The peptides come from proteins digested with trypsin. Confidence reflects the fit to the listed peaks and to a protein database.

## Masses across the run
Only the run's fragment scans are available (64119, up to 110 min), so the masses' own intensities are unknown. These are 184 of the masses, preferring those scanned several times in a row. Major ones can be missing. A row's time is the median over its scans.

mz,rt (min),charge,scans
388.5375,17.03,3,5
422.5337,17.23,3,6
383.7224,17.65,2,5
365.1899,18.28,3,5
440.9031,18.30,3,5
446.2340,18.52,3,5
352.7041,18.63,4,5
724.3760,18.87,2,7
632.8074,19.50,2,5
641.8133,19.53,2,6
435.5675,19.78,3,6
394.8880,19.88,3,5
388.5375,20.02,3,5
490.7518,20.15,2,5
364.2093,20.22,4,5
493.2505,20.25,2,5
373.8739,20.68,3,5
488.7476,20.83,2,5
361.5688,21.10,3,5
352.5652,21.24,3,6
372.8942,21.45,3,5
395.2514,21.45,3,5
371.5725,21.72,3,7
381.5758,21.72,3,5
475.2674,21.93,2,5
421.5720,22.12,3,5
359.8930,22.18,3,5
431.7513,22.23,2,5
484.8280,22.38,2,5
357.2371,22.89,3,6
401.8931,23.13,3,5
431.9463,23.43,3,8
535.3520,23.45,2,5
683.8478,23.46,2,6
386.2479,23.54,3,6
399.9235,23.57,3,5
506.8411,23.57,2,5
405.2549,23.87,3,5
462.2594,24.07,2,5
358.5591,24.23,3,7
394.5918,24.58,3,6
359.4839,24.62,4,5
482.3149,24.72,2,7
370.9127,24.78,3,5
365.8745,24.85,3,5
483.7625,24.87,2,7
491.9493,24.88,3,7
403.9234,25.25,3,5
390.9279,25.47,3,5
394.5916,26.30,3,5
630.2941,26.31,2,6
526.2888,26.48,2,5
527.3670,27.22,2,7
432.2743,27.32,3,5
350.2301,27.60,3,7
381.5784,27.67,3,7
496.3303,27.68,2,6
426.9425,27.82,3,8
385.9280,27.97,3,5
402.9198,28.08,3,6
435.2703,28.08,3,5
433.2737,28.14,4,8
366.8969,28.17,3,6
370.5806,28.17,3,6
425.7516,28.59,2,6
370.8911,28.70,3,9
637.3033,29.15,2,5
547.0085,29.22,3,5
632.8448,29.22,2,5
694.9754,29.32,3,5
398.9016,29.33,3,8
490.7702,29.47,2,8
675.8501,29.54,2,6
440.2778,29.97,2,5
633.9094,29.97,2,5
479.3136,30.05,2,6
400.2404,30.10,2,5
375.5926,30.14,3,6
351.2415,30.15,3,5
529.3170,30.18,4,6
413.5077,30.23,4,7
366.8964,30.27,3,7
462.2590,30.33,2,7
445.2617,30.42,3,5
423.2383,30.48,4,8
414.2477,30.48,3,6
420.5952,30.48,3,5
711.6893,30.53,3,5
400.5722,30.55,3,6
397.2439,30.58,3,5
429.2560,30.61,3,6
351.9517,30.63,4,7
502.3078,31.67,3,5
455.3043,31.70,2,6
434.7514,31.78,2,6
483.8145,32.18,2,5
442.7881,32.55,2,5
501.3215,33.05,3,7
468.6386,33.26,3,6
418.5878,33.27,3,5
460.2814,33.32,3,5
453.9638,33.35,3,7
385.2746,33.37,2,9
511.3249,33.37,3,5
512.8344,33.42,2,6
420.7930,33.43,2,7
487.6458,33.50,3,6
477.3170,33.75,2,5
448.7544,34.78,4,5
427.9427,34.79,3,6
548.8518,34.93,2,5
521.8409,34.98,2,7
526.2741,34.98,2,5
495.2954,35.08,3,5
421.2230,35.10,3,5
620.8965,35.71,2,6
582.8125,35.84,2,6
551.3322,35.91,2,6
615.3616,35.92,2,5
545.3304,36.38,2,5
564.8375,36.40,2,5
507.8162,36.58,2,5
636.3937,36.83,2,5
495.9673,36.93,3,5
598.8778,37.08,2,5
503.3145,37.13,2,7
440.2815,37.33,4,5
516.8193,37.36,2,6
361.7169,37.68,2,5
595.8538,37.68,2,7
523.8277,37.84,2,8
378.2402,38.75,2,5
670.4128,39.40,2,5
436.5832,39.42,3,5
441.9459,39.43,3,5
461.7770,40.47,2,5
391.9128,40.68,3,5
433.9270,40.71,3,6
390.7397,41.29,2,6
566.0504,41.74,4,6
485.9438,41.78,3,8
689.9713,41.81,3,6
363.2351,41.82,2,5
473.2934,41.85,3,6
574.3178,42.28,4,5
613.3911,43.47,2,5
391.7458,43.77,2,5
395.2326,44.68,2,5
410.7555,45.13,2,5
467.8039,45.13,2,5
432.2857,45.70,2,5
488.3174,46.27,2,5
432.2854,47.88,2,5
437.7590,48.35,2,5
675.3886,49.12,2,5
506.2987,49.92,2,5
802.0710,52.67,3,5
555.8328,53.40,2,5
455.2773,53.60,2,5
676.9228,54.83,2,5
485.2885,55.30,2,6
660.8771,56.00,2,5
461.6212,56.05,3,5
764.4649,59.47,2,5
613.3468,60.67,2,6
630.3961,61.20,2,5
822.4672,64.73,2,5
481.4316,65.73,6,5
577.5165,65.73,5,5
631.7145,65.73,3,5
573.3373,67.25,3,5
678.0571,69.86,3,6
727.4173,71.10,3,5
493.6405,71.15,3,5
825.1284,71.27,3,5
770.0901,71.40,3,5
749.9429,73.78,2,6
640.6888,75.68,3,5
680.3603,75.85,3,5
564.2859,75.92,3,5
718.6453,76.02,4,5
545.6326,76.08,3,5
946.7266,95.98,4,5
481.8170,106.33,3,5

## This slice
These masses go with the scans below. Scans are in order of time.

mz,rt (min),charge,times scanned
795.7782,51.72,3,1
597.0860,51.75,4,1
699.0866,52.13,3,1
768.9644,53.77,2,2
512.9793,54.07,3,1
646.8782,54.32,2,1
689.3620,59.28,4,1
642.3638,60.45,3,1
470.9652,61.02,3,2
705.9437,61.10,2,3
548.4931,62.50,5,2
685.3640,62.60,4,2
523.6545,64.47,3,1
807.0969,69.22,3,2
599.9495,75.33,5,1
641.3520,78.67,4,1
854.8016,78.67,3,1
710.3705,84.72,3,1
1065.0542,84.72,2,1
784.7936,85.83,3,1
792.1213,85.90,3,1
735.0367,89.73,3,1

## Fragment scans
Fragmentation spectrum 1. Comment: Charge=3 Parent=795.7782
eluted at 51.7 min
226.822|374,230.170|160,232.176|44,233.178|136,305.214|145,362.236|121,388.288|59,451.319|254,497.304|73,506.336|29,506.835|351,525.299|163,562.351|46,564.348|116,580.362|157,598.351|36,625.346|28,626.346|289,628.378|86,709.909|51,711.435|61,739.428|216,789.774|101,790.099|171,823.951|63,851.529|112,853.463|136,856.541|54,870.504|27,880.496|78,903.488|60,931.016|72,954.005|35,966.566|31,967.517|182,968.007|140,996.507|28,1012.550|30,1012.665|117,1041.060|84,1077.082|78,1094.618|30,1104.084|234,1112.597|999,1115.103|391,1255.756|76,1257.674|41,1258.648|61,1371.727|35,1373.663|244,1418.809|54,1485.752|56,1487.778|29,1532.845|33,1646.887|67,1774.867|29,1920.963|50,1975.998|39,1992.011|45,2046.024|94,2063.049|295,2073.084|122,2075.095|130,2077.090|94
Likeliest peptide: [+304.2071]-GYTINNYQDK[+304.2071]EK[+304.2071], confident
Ion assignments: 451.319 y1, 580.362 y2, 1012.665 y3, 506.835 y3^2, 564.348 y4^2, 1255.756 y5, 628.378 y5^2, 1418.809 y6, 709.909 y6^2, 1532.845 y7, 1646.887 y8, 823.951 y8^2, 880.496 y9^2, 931.016 y10^2, 1012.550 y11^2, 362.236 b1, 525.299 b2, 626.346 b3, 739.428 b4, 967.517 b6, 1258.648 b8, 1373.663 b9, 903.488 b10^2, 968.007 b11^2, 562.351 y2-18, 497.304 a2, 598.351 a3, 711.435 a4, 789.774 parent-18^3, 790.099 parent-17^3, 305.214 whole tag

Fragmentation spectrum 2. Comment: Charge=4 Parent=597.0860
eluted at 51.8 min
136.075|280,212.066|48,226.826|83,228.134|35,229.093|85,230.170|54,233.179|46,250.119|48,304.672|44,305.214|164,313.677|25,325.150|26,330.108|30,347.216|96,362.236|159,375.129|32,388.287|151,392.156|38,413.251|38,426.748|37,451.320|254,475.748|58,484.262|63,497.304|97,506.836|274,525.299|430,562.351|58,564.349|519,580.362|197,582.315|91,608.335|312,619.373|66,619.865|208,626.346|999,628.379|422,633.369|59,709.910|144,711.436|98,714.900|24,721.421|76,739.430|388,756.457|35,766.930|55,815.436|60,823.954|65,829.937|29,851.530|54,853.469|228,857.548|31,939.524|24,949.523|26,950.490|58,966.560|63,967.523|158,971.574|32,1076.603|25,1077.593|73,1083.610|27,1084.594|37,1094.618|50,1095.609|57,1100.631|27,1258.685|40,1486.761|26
Same neutral mass as scan 1, at another charge and at about the same time. The peaks in common include scan 1's b6, y1, y2, y3^2, y4^2, y5^2, y6^2 and y8^2.
Likeliest peptide: [+304.2071]-GYTINNYQDK[+304.2071]EK[+304.2071], confident
Ion assignments: 451.320 y1, 580.362 y2, 506.836 y3^2, 564.349 y4^2, 628.379 y5^2, 709.910 y6^2, 766.930 y7^2, 823.954 y8^2, 362.236 b1, 525.299 b2, 626.346 b3, 739.430 b4, 853.469 b5, 967.523 b6, 562.351 y2-18, 619.373 y5-18^2, 619.865 y5-17^2, 815.436 y8-17^2, 608.335 b3-18, 721.421 b4-18, 950.490 b6-17, 497.304 a2, 711.436 a4, 939.524 a6, 228.134 internal-IN, 229.093 internal-NN, 392.156 internal-NNY, 136.075 Imm-Y, 305.214 whole tag

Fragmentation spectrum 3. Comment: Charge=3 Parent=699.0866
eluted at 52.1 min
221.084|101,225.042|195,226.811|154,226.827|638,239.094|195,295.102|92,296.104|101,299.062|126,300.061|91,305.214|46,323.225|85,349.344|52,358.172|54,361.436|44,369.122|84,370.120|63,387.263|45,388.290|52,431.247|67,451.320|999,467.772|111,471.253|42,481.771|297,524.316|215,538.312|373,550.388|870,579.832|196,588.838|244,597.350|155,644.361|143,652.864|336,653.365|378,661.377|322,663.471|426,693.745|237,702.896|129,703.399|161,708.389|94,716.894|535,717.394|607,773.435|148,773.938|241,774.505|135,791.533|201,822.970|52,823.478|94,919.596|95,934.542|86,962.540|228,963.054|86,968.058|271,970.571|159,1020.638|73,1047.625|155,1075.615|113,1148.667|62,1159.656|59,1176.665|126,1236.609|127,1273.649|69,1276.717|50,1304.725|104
Likeliest peptide: [+304.2071]-RAQGGSTITQQLVK[+304.2071], confident
Ion assignments: 451.320 y1, 550.388 y2, 663.471 y3, 791.533 y4, 919.596 y5, 1020.638 y6, 431.247 b6^2, 962.540 b7, 481.771 b7^2, 1075.615 b8, 538.312 b8^2, 1176.665 b9, 588.838 b9^2, 1304.725 b10, 652.864 b10^2, 716.894 b11^2, 773.435 b12^2, 822.970 b13^2, 774.505 y4-17, 773.938 y12-17^2, 579.832 b9-18^2, 708.389 b11-17^2, 934.542 a7, 1047.625 a8, 1148.667 a9, 358.172 internal-TQQ, 471.253 internal-ITQQ, 305.214 whole tag, 653.365 b10^2 13C, 717.394 b11^2 13C, 823.478 b13^2 13C

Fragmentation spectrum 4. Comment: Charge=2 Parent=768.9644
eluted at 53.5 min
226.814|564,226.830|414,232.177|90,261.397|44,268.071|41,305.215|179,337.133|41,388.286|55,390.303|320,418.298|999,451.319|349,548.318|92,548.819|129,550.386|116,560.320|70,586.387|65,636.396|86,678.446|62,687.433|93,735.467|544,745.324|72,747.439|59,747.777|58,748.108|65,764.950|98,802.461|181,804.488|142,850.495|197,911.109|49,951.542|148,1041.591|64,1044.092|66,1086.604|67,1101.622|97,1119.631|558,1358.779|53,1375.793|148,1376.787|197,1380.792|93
Likeliest peptide: [+304.2071]-LPATDGQVK[+304.2071], confident
Ion assignments: 451.319 y1, 550.386 y2, 678.446 y3, 735.467 y4, 850.495 y5, 951.542 y6, 1119.631 y8, 560.320 y8^2, 418.298 b1, 586.387 b3, 687.433 b4, 802.461 b5, 1086.604 b8, 1101.622 y8-18, 390.303 a1, 305.215 whole tag

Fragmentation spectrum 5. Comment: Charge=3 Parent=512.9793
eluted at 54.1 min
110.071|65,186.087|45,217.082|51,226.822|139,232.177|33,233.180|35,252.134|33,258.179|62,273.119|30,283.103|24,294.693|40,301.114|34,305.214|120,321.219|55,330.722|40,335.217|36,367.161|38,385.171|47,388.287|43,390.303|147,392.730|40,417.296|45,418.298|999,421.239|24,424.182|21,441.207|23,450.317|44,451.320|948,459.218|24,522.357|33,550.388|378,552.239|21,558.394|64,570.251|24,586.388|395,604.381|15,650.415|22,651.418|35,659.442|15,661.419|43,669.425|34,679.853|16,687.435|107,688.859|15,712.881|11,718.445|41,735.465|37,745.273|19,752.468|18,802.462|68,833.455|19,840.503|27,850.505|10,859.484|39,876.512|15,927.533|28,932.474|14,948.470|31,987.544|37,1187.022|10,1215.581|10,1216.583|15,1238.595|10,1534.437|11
The same neutral mass as scan 4, at another charge. The peaks in common include that scan's b1, b3, b4, b5, y1, y2 and y4.
Likeliest peptide: [+304.2071]-LPATDGQVK[+304.2071], confident
Ion assignments: 451.320 y1, 550.388 y2, 735.465 y4, 418.298 b1, 586.388 b3, 687.435 b4, 802.462 b5, 859.484 b6, 987.544 b7, 661.419 y3-17, 718.445 y4-17, 669.425 b4-18, 390.303 a1, 558.394 a3, 659.442 a4, 186.087 internal-GQ, 217.082 internal-TD, 301.114 internal-DGQ, 385.171 internal-PATD, 570.251 internal-PATDGQ, 305.214 whole tag

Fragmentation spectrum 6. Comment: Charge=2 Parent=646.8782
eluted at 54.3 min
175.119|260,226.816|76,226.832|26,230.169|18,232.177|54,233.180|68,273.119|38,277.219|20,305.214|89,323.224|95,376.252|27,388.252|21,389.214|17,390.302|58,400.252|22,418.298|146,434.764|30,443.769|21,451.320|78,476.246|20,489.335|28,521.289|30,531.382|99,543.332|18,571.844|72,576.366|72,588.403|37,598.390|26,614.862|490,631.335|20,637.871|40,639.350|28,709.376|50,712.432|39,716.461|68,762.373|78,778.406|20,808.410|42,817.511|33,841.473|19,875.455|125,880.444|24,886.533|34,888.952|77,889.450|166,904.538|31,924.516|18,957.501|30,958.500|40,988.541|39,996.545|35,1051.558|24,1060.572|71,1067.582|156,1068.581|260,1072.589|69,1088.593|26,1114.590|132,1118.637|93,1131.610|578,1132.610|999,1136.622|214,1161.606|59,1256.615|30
Likeliest peptide: [+304.2071]-LLGQTSVDR, confident
Ion assignments: 175.119 y1, 389.214 y3, 476.246 y4, 762.373 y7, 875.455 y8, 418.298 b1, 531.382 b2, 588.403 b3, 716.461 b4, 817.511 b5, 904.538 b6, 1118.637 b8, 273.119 y2-17, 886.533 b6-18, 390.302 a1, 637.871 parent-18^2, 305.214 whole tag

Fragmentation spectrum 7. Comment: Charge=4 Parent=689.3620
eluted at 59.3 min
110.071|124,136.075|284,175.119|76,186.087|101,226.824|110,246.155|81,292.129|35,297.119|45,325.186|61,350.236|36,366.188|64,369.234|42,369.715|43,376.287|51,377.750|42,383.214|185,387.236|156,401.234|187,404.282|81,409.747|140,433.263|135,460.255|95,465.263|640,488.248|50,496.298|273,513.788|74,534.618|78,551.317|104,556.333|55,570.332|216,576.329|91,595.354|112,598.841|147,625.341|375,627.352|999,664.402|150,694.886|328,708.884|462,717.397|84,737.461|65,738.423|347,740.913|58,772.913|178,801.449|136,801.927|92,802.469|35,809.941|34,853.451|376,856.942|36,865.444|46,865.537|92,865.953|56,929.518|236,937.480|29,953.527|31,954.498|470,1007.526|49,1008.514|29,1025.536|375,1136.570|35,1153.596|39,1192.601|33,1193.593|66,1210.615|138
Likeliest peptide: [+304.2071]-VM[+15.9949]IHQPLGGYQGQATDIEIHAR, confident
Ion assignments: 175.119 y1, 246.155 y2, 383.214 y3, 496.298 y4, 625.341 y5, 738.423 y6, 369.715 y6^2, 853.451 y7, 954.498 y8, 1025.536 y9, 1153.596 y10, 1210.615 y11, 404.282 b1, 551.317 b2, 664.402 b3, 401.234 b4^2, 929.518 b5, 465.263 b5^2, 513.788 b6^2, 570.332 b7^2, 598.841 b8^2, 627.352 b9^2, 708.884 b10^2, 772.913 b11^2, 366.188 y3-17, 937.480 y8-17, 1007.526 y9-18, 1008.514 y9-17, 1136.570 y10-17, 1192.601 y11-18, 1193.593 y11-17, 737.461 b4-64, 856.942 b13-17^2, 376.287 a1, 186.087 internal-QG, 292.129 internal-YQ, 325.186 internal-PLGG, 488.248 internal-PLGGY, 110.071 Imm-H, 136.075 Imm-Y

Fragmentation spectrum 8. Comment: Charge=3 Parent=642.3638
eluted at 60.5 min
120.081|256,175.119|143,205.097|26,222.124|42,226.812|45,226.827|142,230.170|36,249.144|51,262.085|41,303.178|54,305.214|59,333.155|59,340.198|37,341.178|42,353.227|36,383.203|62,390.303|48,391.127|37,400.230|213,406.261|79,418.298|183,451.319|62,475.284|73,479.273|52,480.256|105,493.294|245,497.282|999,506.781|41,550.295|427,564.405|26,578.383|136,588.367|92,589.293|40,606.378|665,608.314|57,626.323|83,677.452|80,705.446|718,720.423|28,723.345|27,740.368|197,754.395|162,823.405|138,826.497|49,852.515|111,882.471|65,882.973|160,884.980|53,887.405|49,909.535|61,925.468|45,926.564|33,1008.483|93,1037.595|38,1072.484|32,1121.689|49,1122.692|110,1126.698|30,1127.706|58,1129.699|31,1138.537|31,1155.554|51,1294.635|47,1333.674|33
Likeliest peptide: [+304.2071]-LPVPDSPGLRPTTDR, fairly confident
Ion assignments: 175.119 y1, 589.293 y5, 506.781 y9^2, 550.295 y10^2, 754.395 y14^2, 418.298 b1, 826.497 b5, 1294.635 y12-17, 390.303 a1, 305.214 whole tag
Probable co-eluting peptide: [+304.2071]-TSLVFGQM[+15.9949]NEPPGAR [z=3] - 303.178 y3, 400.230 y4, 493.294 b2, 497.282 y5, 606.378 b3, 626.323 y6, 705.446 b4, 740.368 y7, 852.515 b5, 887.405 y8, 909.535 b6, 1037.595 b7, 1072.484 y10

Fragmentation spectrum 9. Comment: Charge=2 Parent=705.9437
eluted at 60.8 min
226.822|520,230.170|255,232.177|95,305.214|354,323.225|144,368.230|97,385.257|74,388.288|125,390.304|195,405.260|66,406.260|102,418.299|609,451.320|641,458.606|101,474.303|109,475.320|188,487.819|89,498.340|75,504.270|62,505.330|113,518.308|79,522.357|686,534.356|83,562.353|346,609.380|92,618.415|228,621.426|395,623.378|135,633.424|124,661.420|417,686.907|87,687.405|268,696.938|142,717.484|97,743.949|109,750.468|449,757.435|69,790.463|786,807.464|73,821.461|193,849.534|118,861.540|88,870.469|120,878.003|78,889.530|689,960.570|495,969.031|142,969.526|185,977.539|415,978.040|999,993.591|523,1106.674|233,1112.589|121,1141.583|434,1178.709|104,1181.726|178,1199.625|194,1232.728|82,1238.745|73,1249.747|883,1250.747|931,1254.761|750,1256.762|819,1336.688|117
Likeliest peptide: [+304.2071]-LGSVEVAK[+304.2071], confident
Ion assignments: 451.320 y1, 522.357 y2, 621.426 y3, 750.468 y4, 849.534 y5, 993.591 y7, 418.299 b1, 475.320 b2, 562.353 b3, 661.420 b4, 790.463 b5, 889.530 b6, 960.570 b7, 505.330 y2-17, 390.304 a1, 534.356 a3, 633.424 a4, 861.540 a6, 696.938 parent-18^2, 305.214 whole tag
Probable co-eluting peptide: [+304.2071]-SILVTRPSPAGEELVSR [z=3] - 474.303 y4, 618.415 b3, 717.484 b4, 1141.583 y11

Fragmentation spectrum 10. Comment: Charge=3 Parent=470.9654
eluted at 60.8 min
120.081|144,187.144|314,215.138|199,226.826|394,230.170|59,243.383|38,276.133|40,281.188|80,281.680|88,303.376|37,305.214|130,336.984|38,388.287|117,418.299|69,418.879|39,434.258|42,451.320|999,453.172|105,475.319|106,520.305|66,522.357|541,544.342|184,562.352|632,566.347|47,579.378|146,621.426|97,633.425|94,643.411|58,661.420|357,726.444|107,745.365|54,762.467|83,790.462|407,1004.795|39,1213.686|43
The same neutral mass as scan 9, in a different charge state and at about the same time. The peaks in common include that scan's b1, b2, b3, b4, b5, y1, y2 and y3.
Likeliest peptide: [+304.2071]-LGSVEVAK[+304.2071], confident
Ion assignments: 451.320 y1, 522.357 y2, 621.426 y3, 418.299 b1, 475.319 b2, 562.352 b3, 661.420 b4, 790.462 b5, 544.342 b3-18, 643.411 b4-18, 633.425 a4, 762.467 a5, 305.214 whole tag

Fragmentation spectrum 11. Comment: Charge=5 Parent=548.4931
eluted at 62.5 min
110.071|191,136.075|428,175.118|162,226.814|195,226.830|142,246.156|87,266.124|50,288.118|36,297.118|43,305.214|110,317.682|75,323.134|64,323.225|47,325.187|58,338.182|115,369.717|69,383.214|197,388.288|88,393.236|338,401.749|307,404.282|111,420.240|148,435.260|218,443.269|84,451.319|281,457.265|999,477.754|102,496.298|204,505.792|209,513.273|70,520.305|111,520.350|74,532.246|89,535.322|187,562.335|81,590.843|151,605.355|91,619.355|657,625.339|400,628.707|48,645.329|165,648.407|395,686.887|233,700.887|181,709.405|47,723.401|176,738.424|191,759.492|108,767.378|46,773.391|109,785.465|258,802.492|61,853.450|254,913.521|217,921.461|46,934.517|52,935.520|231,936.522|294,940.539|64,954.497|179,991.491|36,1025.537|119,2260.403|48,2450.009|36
Relative to scan 7, the neutral mass is about 15.99 Da lighter. Shared peaks include that scan's y3, y4, y5, y6, y6^2, y7, y8 and y9. Shifted by that mass, divided by the ion's charge: that scan's b2 to 535.322, b3 to 648.407, b4^2 to 393.236, b5 to 913.521, b5^2 to 457.265.
Likeliest peptide: [+304.2071]-VMIHQPLGGYQGQATDIEIHAR, confident
Ion assignments: 175.118 y1, 246.156 y2, 383.214 y3, 496.298 y4, 625.339 y5, 738.424 y6, 369.717 y6^2, 853.450 y7, 954.497 y8, 477.754 y8^2, 1025.537 y9, 513.273 y9^2, 404.282 b1, 535.322 b2, 648.407 b3, 785.465 b4, 393.236 b4^2, 913.521 b5, 457.265 b5^2, 505.792 b6^2, 562.335 b7^2, 590.843 b8^2, 619.355 b9^2, 700.887 b10^2, 266.124 internal-HQ, 288.118 internal-ATD, 325.187 internal-PLGG, 110.071 Imm-H, 136.075 Imm-Y, 305.214 whole tag

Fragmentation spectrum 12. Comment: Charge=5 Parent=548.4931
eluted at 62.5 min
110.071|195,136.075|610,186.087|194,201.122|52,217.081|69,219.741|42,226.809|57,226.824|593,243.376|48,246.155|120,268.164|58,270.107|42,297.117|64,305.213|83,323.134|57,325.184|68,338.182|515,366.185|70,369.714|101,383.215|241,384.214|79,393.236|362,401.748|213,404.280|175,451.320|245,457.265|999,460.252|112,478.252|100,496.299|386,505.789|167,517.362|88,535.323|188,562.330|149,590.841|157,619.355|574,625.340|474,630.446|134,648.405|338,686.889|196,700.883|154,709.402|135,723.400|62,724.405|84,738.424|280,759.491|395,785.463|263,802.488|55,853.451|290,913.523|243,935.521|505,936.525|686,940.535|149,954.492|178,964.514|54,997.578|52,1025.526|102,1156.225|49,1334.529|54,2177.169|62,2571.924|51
The same precursor as scan 11 and at about the same time. Shared peaks include scan 11's y3, y4, y5, y6, y6^2, y7, y8 and y9.
Likeliest peptide: [+304.2071]-VMIHQPLGGYQGQATDIEIHAR, confident
Ion assignments: 246.155 y2, 383.215 y3, 496.299 y4, 625.340 y5, 738.424 y6, 369.714 y6^2, 853.451 y7, 954.492 y8, 1025.526 y9, 404.280 b1, 535.323 b2, 648.405 b3, 785.463 b4, 393.236 b4^2, 913.523 b5, 457.265 b5^2, 505.789 b6^2, 562.330 b7^2, 590.841 b8^2, 619.355 b9^2, 700.883 b10^2, 366.185 y3-17, 186.087 internal-QG, 217.081 internal-TD, 268.164 internal-PLG, 325.184 internal-PLGG, 110.071 Imm-H, 136.075 Imm-Y, 305.213 whole tag

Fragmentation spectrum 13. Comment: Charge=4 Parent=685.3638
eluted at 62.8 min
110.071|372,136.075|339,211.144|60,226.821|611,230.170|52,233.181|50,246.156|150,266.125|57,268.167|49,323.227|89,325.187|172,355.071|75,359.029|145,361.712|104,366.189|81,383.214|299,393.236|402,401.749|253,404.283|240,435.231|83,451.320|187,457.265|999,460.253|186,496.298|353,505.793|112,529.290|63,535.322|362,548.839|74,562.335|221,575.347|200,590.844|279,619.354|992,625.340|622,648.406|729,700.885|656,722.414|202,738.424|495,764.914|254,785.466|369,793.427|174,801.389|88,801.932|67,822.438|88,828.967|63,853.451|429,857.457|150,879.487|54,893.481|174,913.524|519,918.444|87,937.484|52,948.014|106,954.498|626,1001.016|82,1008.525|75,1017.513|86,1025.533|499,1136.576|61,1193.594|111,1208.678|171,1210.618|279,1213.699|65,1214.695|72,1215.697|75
The same neutral mass as scan 11, at another charge and at about the same time. The peaks in common include scan 11's y2, y3, y4, y5, y6, y7, y8 and y9.
Likeliest peptide: [+304.2071]-VMIHQPLGGYQGQATDIEIHAR, confident
Ion assignments: 246.156 y2, 383.214 y3, 496.298 y4, 625.340 y5, 738.424 y6, 853.451 y7, 954.498 y8, 1025.533 y9, 1210.618 y11, 404.283 b1, 535.322 b2, 648.406 b3, 785.466 b4, 393.236 b4^2, 913.524 b5, 457.265 b5^2, 505.793 b6^2, 562.335 b7^2, 590.844 b8^2, 619.354 b9^2, 700.885 b10^2, 764.914 b11^2, 793.427 b12^2, 857.457 b13^2, 1001.016 b16^2, 366.189 y3-17, 1136.576 y10-17, 1193.594 y11-17, 211.144 internal-PL, 266.125 internal-HQ, 268.167 internal-PLG, 325.187 internal-PLGG, 110.071 Imm-H, 136.075 Imm-Y

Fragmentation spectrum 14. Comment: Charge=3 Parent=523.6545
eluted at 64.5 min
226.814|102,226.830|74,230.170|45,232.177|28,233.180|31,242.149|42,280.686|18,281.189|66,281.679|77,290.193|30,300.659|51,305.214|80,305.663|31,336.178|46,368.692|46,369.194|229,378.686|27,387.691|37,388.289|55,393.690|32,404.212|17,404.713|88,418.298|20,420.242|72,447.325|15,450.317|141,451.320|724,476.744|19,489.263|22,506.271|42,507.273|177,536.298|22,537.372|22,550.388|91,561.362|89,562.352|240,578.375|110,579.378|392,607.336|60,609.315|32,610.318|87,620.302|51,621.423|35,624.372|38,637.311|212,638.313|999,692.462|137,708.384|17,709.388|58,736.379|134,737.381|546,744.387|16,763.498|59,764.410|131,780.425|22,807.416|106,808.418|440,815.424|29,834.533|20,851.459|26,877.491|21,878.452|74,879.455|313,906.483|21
Likeliest peptide: [+304.2071]-LSDSGLAAVK[+304.2071], confident
Ion assignments: 451.320 y1, 550.388 y2, 621.423 y3, 692.462 y4, 418.298 b1, 764.410 b5, 877.491 b6, 305.214 whole tag
Probable co-eluting peptide: [+304.2071]-DSMVAALQK[+304.2071] [z=3] - 507.273 b2, 579.378 y2, 638.313 b3, 737.381 b4, 763.498 y4, 808.418 b5, 834.533 y5, 879.455 b6

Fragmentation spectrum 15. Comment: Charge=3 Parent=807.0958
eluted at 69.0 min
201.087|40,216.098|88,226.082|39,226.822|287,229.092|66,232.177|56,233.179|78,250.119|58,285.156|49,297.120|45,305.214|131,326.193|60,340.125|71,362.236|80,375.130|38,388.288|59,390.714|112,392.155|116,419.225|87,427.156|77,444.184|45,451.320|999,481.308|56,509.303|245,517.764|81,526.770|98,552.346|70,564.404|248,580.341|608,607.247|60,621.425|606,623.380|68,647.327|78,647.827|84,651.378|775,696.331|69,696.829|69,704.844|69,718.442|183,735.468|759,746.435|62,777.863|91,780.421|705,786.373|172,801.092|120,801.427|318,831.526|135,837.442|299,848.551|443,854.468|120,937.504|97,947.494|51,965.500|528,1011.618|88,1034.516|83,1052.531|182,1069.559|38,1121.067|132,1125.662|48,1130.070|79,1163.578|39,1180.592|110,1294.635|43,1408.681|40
Likeliest peptide: [+304.2071]-GFAAEGQSQNNYLNGLK[+304.2071], fairly confident
Ion assignments: 451.320 y1, 564.404 y2, 621.425 y3, 735.468 y4, 848.551 y5, 1011.618 y6, 1125.662 y7, 362.236 b1, 509.303 b2, 580.341 b3, 651.378 b4, 780.421 b5, 837.442 b6, 965.500 b7, 1052.531 b8, 1180.592 b9, 1294.635 b10, 1408.681 b11, 718.442 y4-17, 831.526 y5-17, 947.494 b7-18, 1034.516 b8-18, 481.308 a2, 552.346 a3, 623.380 a4, 937.504 a7, 801.092 parent-18^3, 801.427 parent-17^3, 201.087 internal-AE, 216.098 internal-QS, 229.092 internal-NN, 285.156 internal-LNG, 392.155 internal-NNY, 444.184 internal-SQNN, 305.214 whole tag

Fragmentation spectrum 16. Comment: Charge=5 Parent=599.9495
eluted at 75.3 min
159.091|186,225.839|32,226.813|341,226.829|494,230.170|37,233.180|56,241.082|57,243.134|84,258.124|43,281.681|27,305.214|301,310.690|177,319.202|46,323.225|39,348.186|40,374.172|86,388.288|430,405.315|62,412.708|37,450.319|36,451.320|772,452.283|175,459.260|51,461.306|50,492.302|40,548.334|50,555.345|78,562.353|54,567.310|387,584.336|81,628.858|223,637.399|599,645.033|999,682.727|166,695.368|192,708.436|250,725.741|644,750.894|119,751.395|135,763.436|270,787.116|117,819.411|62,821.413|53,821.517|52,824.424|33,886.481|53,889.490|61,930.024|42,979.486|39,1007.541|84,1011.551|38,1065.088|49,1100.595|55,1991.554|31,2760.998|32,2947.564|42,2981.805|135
Likeliest peptide: [+304.2071]-FDQEK[+304.2071]EDK[+304.2071]IELAWK[+304.2071], confident
Ion assignments: 451.320 y1, 637.399 y2, 319.202 y2^2, 708.436 y3, 821.517 y4, 452.283 b1, 567.310 b2, 695.368 b3, 628.858 b5^2, 750.894 b7^2, 645.033 b8^3, 682.727 b9^3, 725.741 b10^3, 763.436 b11^3, 787.116 b12^3, 310.690 y2-17^2, 243.134 internal-IE, 258.124 internal-AW, 548.334 internal-DK[+304.2071], 562.353 internal-EK[+304.2071], 159.091 Imm-W, 305.214 whole tag, 751.395 b7^2 13C

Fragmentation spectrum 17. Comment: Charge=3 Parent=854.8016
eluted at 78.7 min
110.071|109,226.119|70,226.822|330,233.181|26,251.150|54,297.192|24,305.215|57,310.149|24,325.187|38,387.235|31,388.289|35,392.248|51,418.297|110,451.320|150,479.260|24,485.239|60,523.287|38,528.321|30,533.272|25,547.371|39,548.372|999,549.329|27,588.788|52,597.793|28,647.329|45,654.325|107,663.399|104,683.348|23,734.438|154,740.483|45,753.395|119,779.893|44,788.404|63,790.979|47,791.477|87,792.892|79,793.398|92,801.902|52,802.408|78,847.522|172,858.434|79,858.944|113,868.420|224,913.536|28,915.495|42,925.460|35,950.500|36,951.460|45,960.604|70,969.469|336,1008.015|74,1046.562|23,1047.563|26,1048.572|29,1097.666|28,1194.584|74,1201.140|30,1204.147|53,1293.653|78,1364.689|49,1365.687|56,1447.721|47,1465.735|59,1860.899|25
Likeliest peptide: [+304.2071]-SMMVDTPQVATHLLADPK[+304.2071], confident
Ion assignments: 451.320 y1, 548.372 y2, 663.399 y3, 734.438 y4, 847.522 y5, 960.604 y6, 1097.666 y7, 549.329 y7^2, 392.248 b1, 523.287 b2, 654.325 b3, 753.395 b4, 868.420 b5, 969.469 b6, 1194.584 b8, 1293.653 b9, 1364.689 b10, 1465.735 b11, 801.902 b12^2, 858.434 b13^2, 950.500 b15^2, 1008.015 b16^2, 951.460 b6-18, 1447.721 b11-18, 792.892 b12-18^2, 793.398 b12-17^2, 226.119 internal-PQ, 251.150 internal-HL, 310.149 internal-ATH, 325.187 internal-PQV, 110.071 Imm-H, 305.215 whole tag, 802.408 b12^2 13C, 1365.687 b10 13C

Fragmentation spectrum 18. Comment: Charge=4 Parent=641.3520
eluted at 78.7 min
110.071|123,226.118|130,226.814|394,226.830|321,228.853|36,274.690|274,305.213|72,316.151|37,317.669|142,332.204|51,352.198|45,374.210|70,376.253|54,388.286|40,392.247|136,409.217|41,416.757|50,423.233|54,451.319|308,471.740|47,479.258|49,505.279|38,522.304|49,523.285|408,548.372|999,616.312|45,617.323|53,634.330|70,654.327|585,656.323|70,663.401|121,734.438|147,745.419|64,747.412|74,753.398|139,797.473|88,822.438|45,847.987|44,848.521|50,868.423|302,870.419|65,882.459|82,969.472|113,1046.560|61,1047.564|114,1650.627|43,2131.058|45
Same neutral mass as scan 17, at another charge and at about the same time. Shared peaks include that scan's b3, b4, b5, b6, y1, y2, y3 and y4.
Likeliest peptide: [+304.2071]-SMMVDTPQVATHLLADPK[+304.2071], confident
Ion assignments: 451.319 y1, 548.372 y2, 274.690 y2^2, 663.401 y3, 332.204 y3^2, 734.438 y4, 797.473 y12^2, 847.987 y13^2, 392.247 b1, 523.285 b2, 654.327 b3, 753.398 b4, 868.423 b5, 969.472 b6, 505.279 b2-18, 226.118 internal-PQ, 316.151 internal-VDT, 352.198 internal-THL, 409.217 internal-VATH, 423.233 internal-ATHL, 634.330 internal-PQVATH, 110.071 Imm-H, 305.213 whole tag

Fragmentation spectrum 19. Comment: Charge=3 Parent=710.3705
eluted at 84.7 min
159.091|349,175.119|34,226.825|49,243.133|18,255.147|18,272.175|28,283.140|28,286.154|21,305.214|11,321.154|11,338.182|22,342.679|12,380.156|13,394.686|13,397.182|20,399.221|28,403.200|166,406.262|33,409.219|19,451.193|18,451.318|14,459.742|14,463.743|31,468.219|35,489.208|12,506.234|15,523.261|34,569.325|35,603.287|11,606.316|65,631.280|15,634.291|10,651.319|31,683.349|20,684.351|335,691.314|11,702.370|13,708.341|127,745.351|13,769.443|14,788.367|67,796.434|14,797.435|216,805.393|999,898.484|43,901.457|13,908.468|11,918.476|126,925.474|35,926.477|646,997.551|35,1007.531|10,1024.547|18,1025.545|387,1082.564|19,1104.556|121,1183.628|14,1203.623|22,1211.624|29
Likeliest peptide: [+304.2071]-TYDLEVWLPGQNAYR, confident
Ion assignments: 175.119 y1, 338.182 y2, 409.219 y3, 523.261 y4, 651.319 y5, 708.341 y6, 805.393 y7, 403.200 y7^2, 918.476 y8, 459.742 y8^2, 1104.556 y9, 1203.623 y10, 406.262 b1, 569.325 b2, 684.351 b3, 797.435 b4, 926.477 b5, 1025.545 b6, 1211.624 b7, 321.154 y2-17, 506.234 y4-17, 634.291 y5-17, 691.314 y6-17, 788.367 y7-17, 394.686 y7-17^2, 901.457 y8-17, 908.468 b5-18, 1007.531 b6-18, 769.443 a4, 898.484 a5, 997.551 a6, 1183.628 a7, 243.133 internal-LE, 283.140 internal-PGQ, 286.154 internal-VW, 397.182 internal-PGQN, 468.219 internal-PGQNA, 631.280 internal-PGQNAY, 159.091 Imm-W, 305.214 whole tag

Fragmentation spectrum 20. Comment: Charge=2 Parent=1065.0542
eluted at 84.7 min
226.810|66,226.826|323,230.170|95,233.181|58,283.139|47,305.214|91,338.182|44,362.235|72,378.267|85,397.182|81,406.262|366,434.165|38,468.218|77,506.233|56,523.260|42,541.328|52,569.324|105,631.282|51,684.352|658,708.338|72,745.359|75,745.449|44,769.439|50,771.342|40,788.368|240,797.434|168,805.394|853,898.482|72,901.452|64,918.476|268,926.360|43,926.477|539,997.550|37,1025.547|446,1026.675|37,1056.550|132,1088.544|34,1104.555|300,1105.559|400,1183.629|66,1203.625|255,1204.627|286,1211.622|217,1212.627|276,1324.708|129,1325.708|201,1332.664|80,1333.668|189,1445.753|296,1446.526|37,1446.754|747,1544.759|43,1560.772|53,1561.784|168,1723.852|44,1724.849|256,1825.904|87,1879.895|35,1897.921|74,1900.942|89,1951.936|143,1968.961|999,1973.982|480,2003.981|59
The same neutral mass as scan 19, in a different charge state and at about the same time. Shared peaks include scan 19's b7, y2, y4, y6, y7, y8, y9 and y10.
Likeliest peptide: [+304.2071]-TYDLEVWLPGQNAYR, confident
Ion assignments: 338.182 y2, 523.260 y4, 708.338 y6, 805.394 y7, 918.476 y8, 1104.555 y9, 1203.625 y10, 1332.664 y11, 1445.753 y12, 1560.772 y13, 1723.852 y14, 406.262 b1, 569.324 b2, 684.352 b3, 797.434 b4, 926.477 b5, 1025.547 b6, 1211.622 b7, 1324.708 b8, 506.233 y4-17, 788.368 y7-17, 901.452 y8-17, 378.267 a1, 541.328 a2, 769.439 a4, 898.482 a5, 997.550 a6, 1183.629 a7, 283.139 internal-PGQ, 397.182 internal-PGQN, 468.218 internal-PGQNA, 631.282 internal-PGQNAY, 305.214 whole tag, 1105.559 y9 13C, 1204.627 y10 13C, 1212.627 b7 13C, 1325.708 b8 13C

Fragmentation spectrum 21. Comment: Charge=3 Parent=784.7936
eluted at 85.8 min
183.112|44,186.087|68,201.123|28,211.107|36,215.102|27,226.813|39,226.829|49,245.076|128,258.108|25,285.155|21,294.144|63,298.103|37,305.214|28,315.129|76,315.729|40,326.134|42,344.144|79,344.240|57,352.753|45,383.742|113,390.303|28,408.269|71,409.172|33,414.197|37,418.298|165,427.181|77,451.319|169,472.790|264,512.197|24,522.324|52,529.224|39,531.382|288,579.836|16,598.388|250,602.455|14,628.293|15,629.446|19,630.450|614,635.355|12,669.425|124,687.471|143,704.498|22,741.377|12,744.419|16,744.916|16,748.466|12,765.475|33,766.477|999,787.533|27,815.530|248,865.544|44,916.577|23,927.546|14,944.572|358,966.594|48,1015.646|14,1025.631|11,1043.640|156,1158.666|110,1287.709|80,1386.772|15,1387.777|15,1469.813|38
Likeliest peptide: [+304.2071]-ILVGQEVDEVTVPAFK[+304.2071], confident
Ion assignments: 451.319 y1, 598.388 y2, 669.425 y3, 766.477 y4, 383.742 y4^2, 865.544 y5, 966.594 y6, 418.298 b1, 531.382 b2, 630.450 b3, 687.471 b4, 815.530 b5, 944.572 b6, 1043.640 b7, 1158.666 b8, 1287.709 b9, 1386.772 b10, 748.466 y4-18, 927.546 b6-17, 1025.631 b7-18, 1469.813 b11-18, 390.303 a1, 602.455 a3, 787.533 a5, 916.577 a6, 1015.646 a7, 183.112 internal-VT-18, 186.087 internal-GQ, 201.123 internal-VT, 215.102 internal-VD, 245.076 internal-DE, 258.108 internal-QE, 285.155 internal-VGQ, 315.129 internal-GQE, 326.134 internal-EVD-18, 344.144 internal-EVD, 414.197 internal-VGQE, 305.214 whole tag, 1387.777 b10 13C

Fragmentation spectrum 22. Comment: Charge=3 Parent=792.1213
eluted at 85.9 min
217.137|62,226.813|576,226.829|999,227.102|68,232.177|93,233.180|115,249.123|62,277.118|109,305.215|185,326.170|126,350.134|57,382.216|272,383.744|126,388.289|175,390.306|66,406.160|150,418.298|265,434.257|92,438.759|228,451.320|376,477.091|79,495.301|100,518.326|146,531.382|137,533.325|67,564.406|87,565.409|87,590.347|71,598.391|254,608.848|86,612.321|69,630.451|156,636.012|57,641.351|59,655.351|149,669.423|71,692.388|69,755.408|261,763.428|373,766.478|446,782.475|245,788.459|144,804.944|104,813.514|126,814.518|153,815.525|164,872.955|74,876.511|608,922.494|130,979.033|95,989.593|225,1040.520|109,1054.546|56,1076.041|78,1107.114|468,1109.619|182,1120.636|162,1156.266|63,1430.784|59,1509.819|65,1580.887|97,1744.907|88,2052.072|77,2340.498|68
Relative to scan 21, the neutral mass is about 21.98 Da heavier. The peaks in common include that scan's b2, b3, b5, y1, y2, y3, y4 and y4^2.
Likeliest peptide: [+304.2071]-ILVGQEVDEVTVPAFK[+304.2071] and a sodium ion in place of a proton (+21.982 Da), position not fixed by the fragments, fairly confident
Ion assignments: 451.320 y1, 598.391 y2, 669.423 y3, 766.478 y4, 383.744 y4^2, 608.848 y8^2, 1430.784 y10, 1744.907 y13, 872.955 y13^2, 922.494 y14^2, 979.033 y15^2, 418.298 b1, 531.382 b2, 630.451 b3, 815.525 b5, 1509.819 b11, 390.306 a1, 305.215 whole tag

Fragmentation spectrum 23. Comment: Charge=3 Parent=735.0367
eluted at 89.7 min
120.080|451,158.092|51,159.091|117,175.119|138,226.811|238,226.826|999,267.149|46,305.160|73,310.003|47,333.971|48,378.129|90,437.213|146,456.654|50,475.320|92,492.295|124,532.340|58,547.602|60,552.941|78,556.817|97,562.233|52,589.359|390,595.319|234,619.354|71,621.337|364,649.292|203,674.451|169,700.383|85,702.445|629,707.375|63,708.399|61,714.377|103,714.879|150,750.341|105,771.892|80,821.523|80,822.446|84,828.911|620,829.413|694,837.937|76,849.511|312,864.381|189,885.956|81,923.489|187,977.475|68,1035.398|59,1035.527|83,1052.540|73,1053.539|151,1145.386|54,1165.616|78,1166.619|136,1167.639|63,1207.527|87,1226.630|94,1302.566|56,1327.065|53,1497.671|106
Likeliest peptide: [+304.2071]-GIGGLFFDDLNTPDFDR, confident
Ion assignments: 175.119 y1, 437.213 y3, 649.292 y5, 750.341 y6, 864.381 y7, 977.475 y8, 1207.527 y10, 475.320 b2, 532.340 b3, 589.359 b4, 702.445 b5, 849.511 b6, 1226.630 b9, 158.092 y1-17, 674.451 a5, 821.523 a6, 378.129 internal-FDD, 120.080 Imm-F
Probable co-eluting peptide: [+304.2071]-MK[+304.2071]DEEWNDIIETNLSSVFR [z=4] - 595.319 y5, 708.399 y6, 822.446 y7, 923.489 y8, 1052.540 y9, 1165.616 y10

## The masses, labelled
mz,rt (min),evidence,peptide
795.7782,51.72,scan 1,[+304.2071]-GYTINNYQDK[+304.2071]EK[+304.2071]
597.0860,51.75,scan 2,[+304.2071]-GYTINNYQDK[+304.2071]EK[+304.2071]
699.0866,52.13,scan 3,[+304.2071]-RAQGGSTITQQLVK[+304.2071]
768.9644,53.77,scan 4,[+304.2071]-LPATDGQVK[+304.2071]
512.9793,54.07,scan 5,[+304.2071]-LPATDGQVK[+304.2071]
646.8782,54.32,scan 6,[+304.2071]-LLGQTSVDR
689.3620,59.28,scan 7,[+304.2071]-VM[+15.9949]IHQPLGGYQGQATDIEIHAR
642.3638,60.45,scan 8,[+304.2071]-LPVPDSPGLRPTTDR
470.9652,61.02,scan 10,[+304.2071]-LGSVEVAK[+304.2071]
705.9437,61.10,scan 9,[+304.2071]-LGSVEVAK[+304.2071]
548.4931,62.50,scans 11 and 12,[+304.2071]-VMIHQPLGGYQGQATDIEIHAR
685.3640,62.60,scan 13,[+304.2071]-VMIHQPLGGYQGQATDIEIHAR
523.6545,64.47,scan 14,[+304.2071]-LSDSGLAAVK[+304.2071]
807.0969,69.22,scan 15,[+304.2071]-GFAAEGQSQNNYLNGLK[+304.2071]
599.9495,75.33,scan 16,[+304.2071]-FDQEK[+304.2071]EDK[+304.2071]IELAWK[+304.2071]
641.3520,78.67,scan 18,[+304.2071]-SMMVDTPQVATHLLADPK[+304.2071]
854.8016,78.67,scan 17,[+304.2071]-SMMVDTPQVATHLLADPK[+304.2071]
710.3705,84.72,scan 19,[+304.2071]-TYDLEVWLPGQNAYR
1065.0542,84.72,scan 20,[+304.2071]-TYDLEVWLPGQNAYR
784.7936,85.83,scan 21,[+304.2071]-ILVGQEVDEVTVPAFK[+304.2071]
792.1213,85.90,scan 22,"[+304.2071]-ILVGQEVDEVTVPAFK[+304.2071] and a sodium ion in place of a proton (+21.982 Da), position not fixed by the fragments"
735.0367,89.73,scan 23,[+304.2071]-GIGGLFFDDLNTPDFDR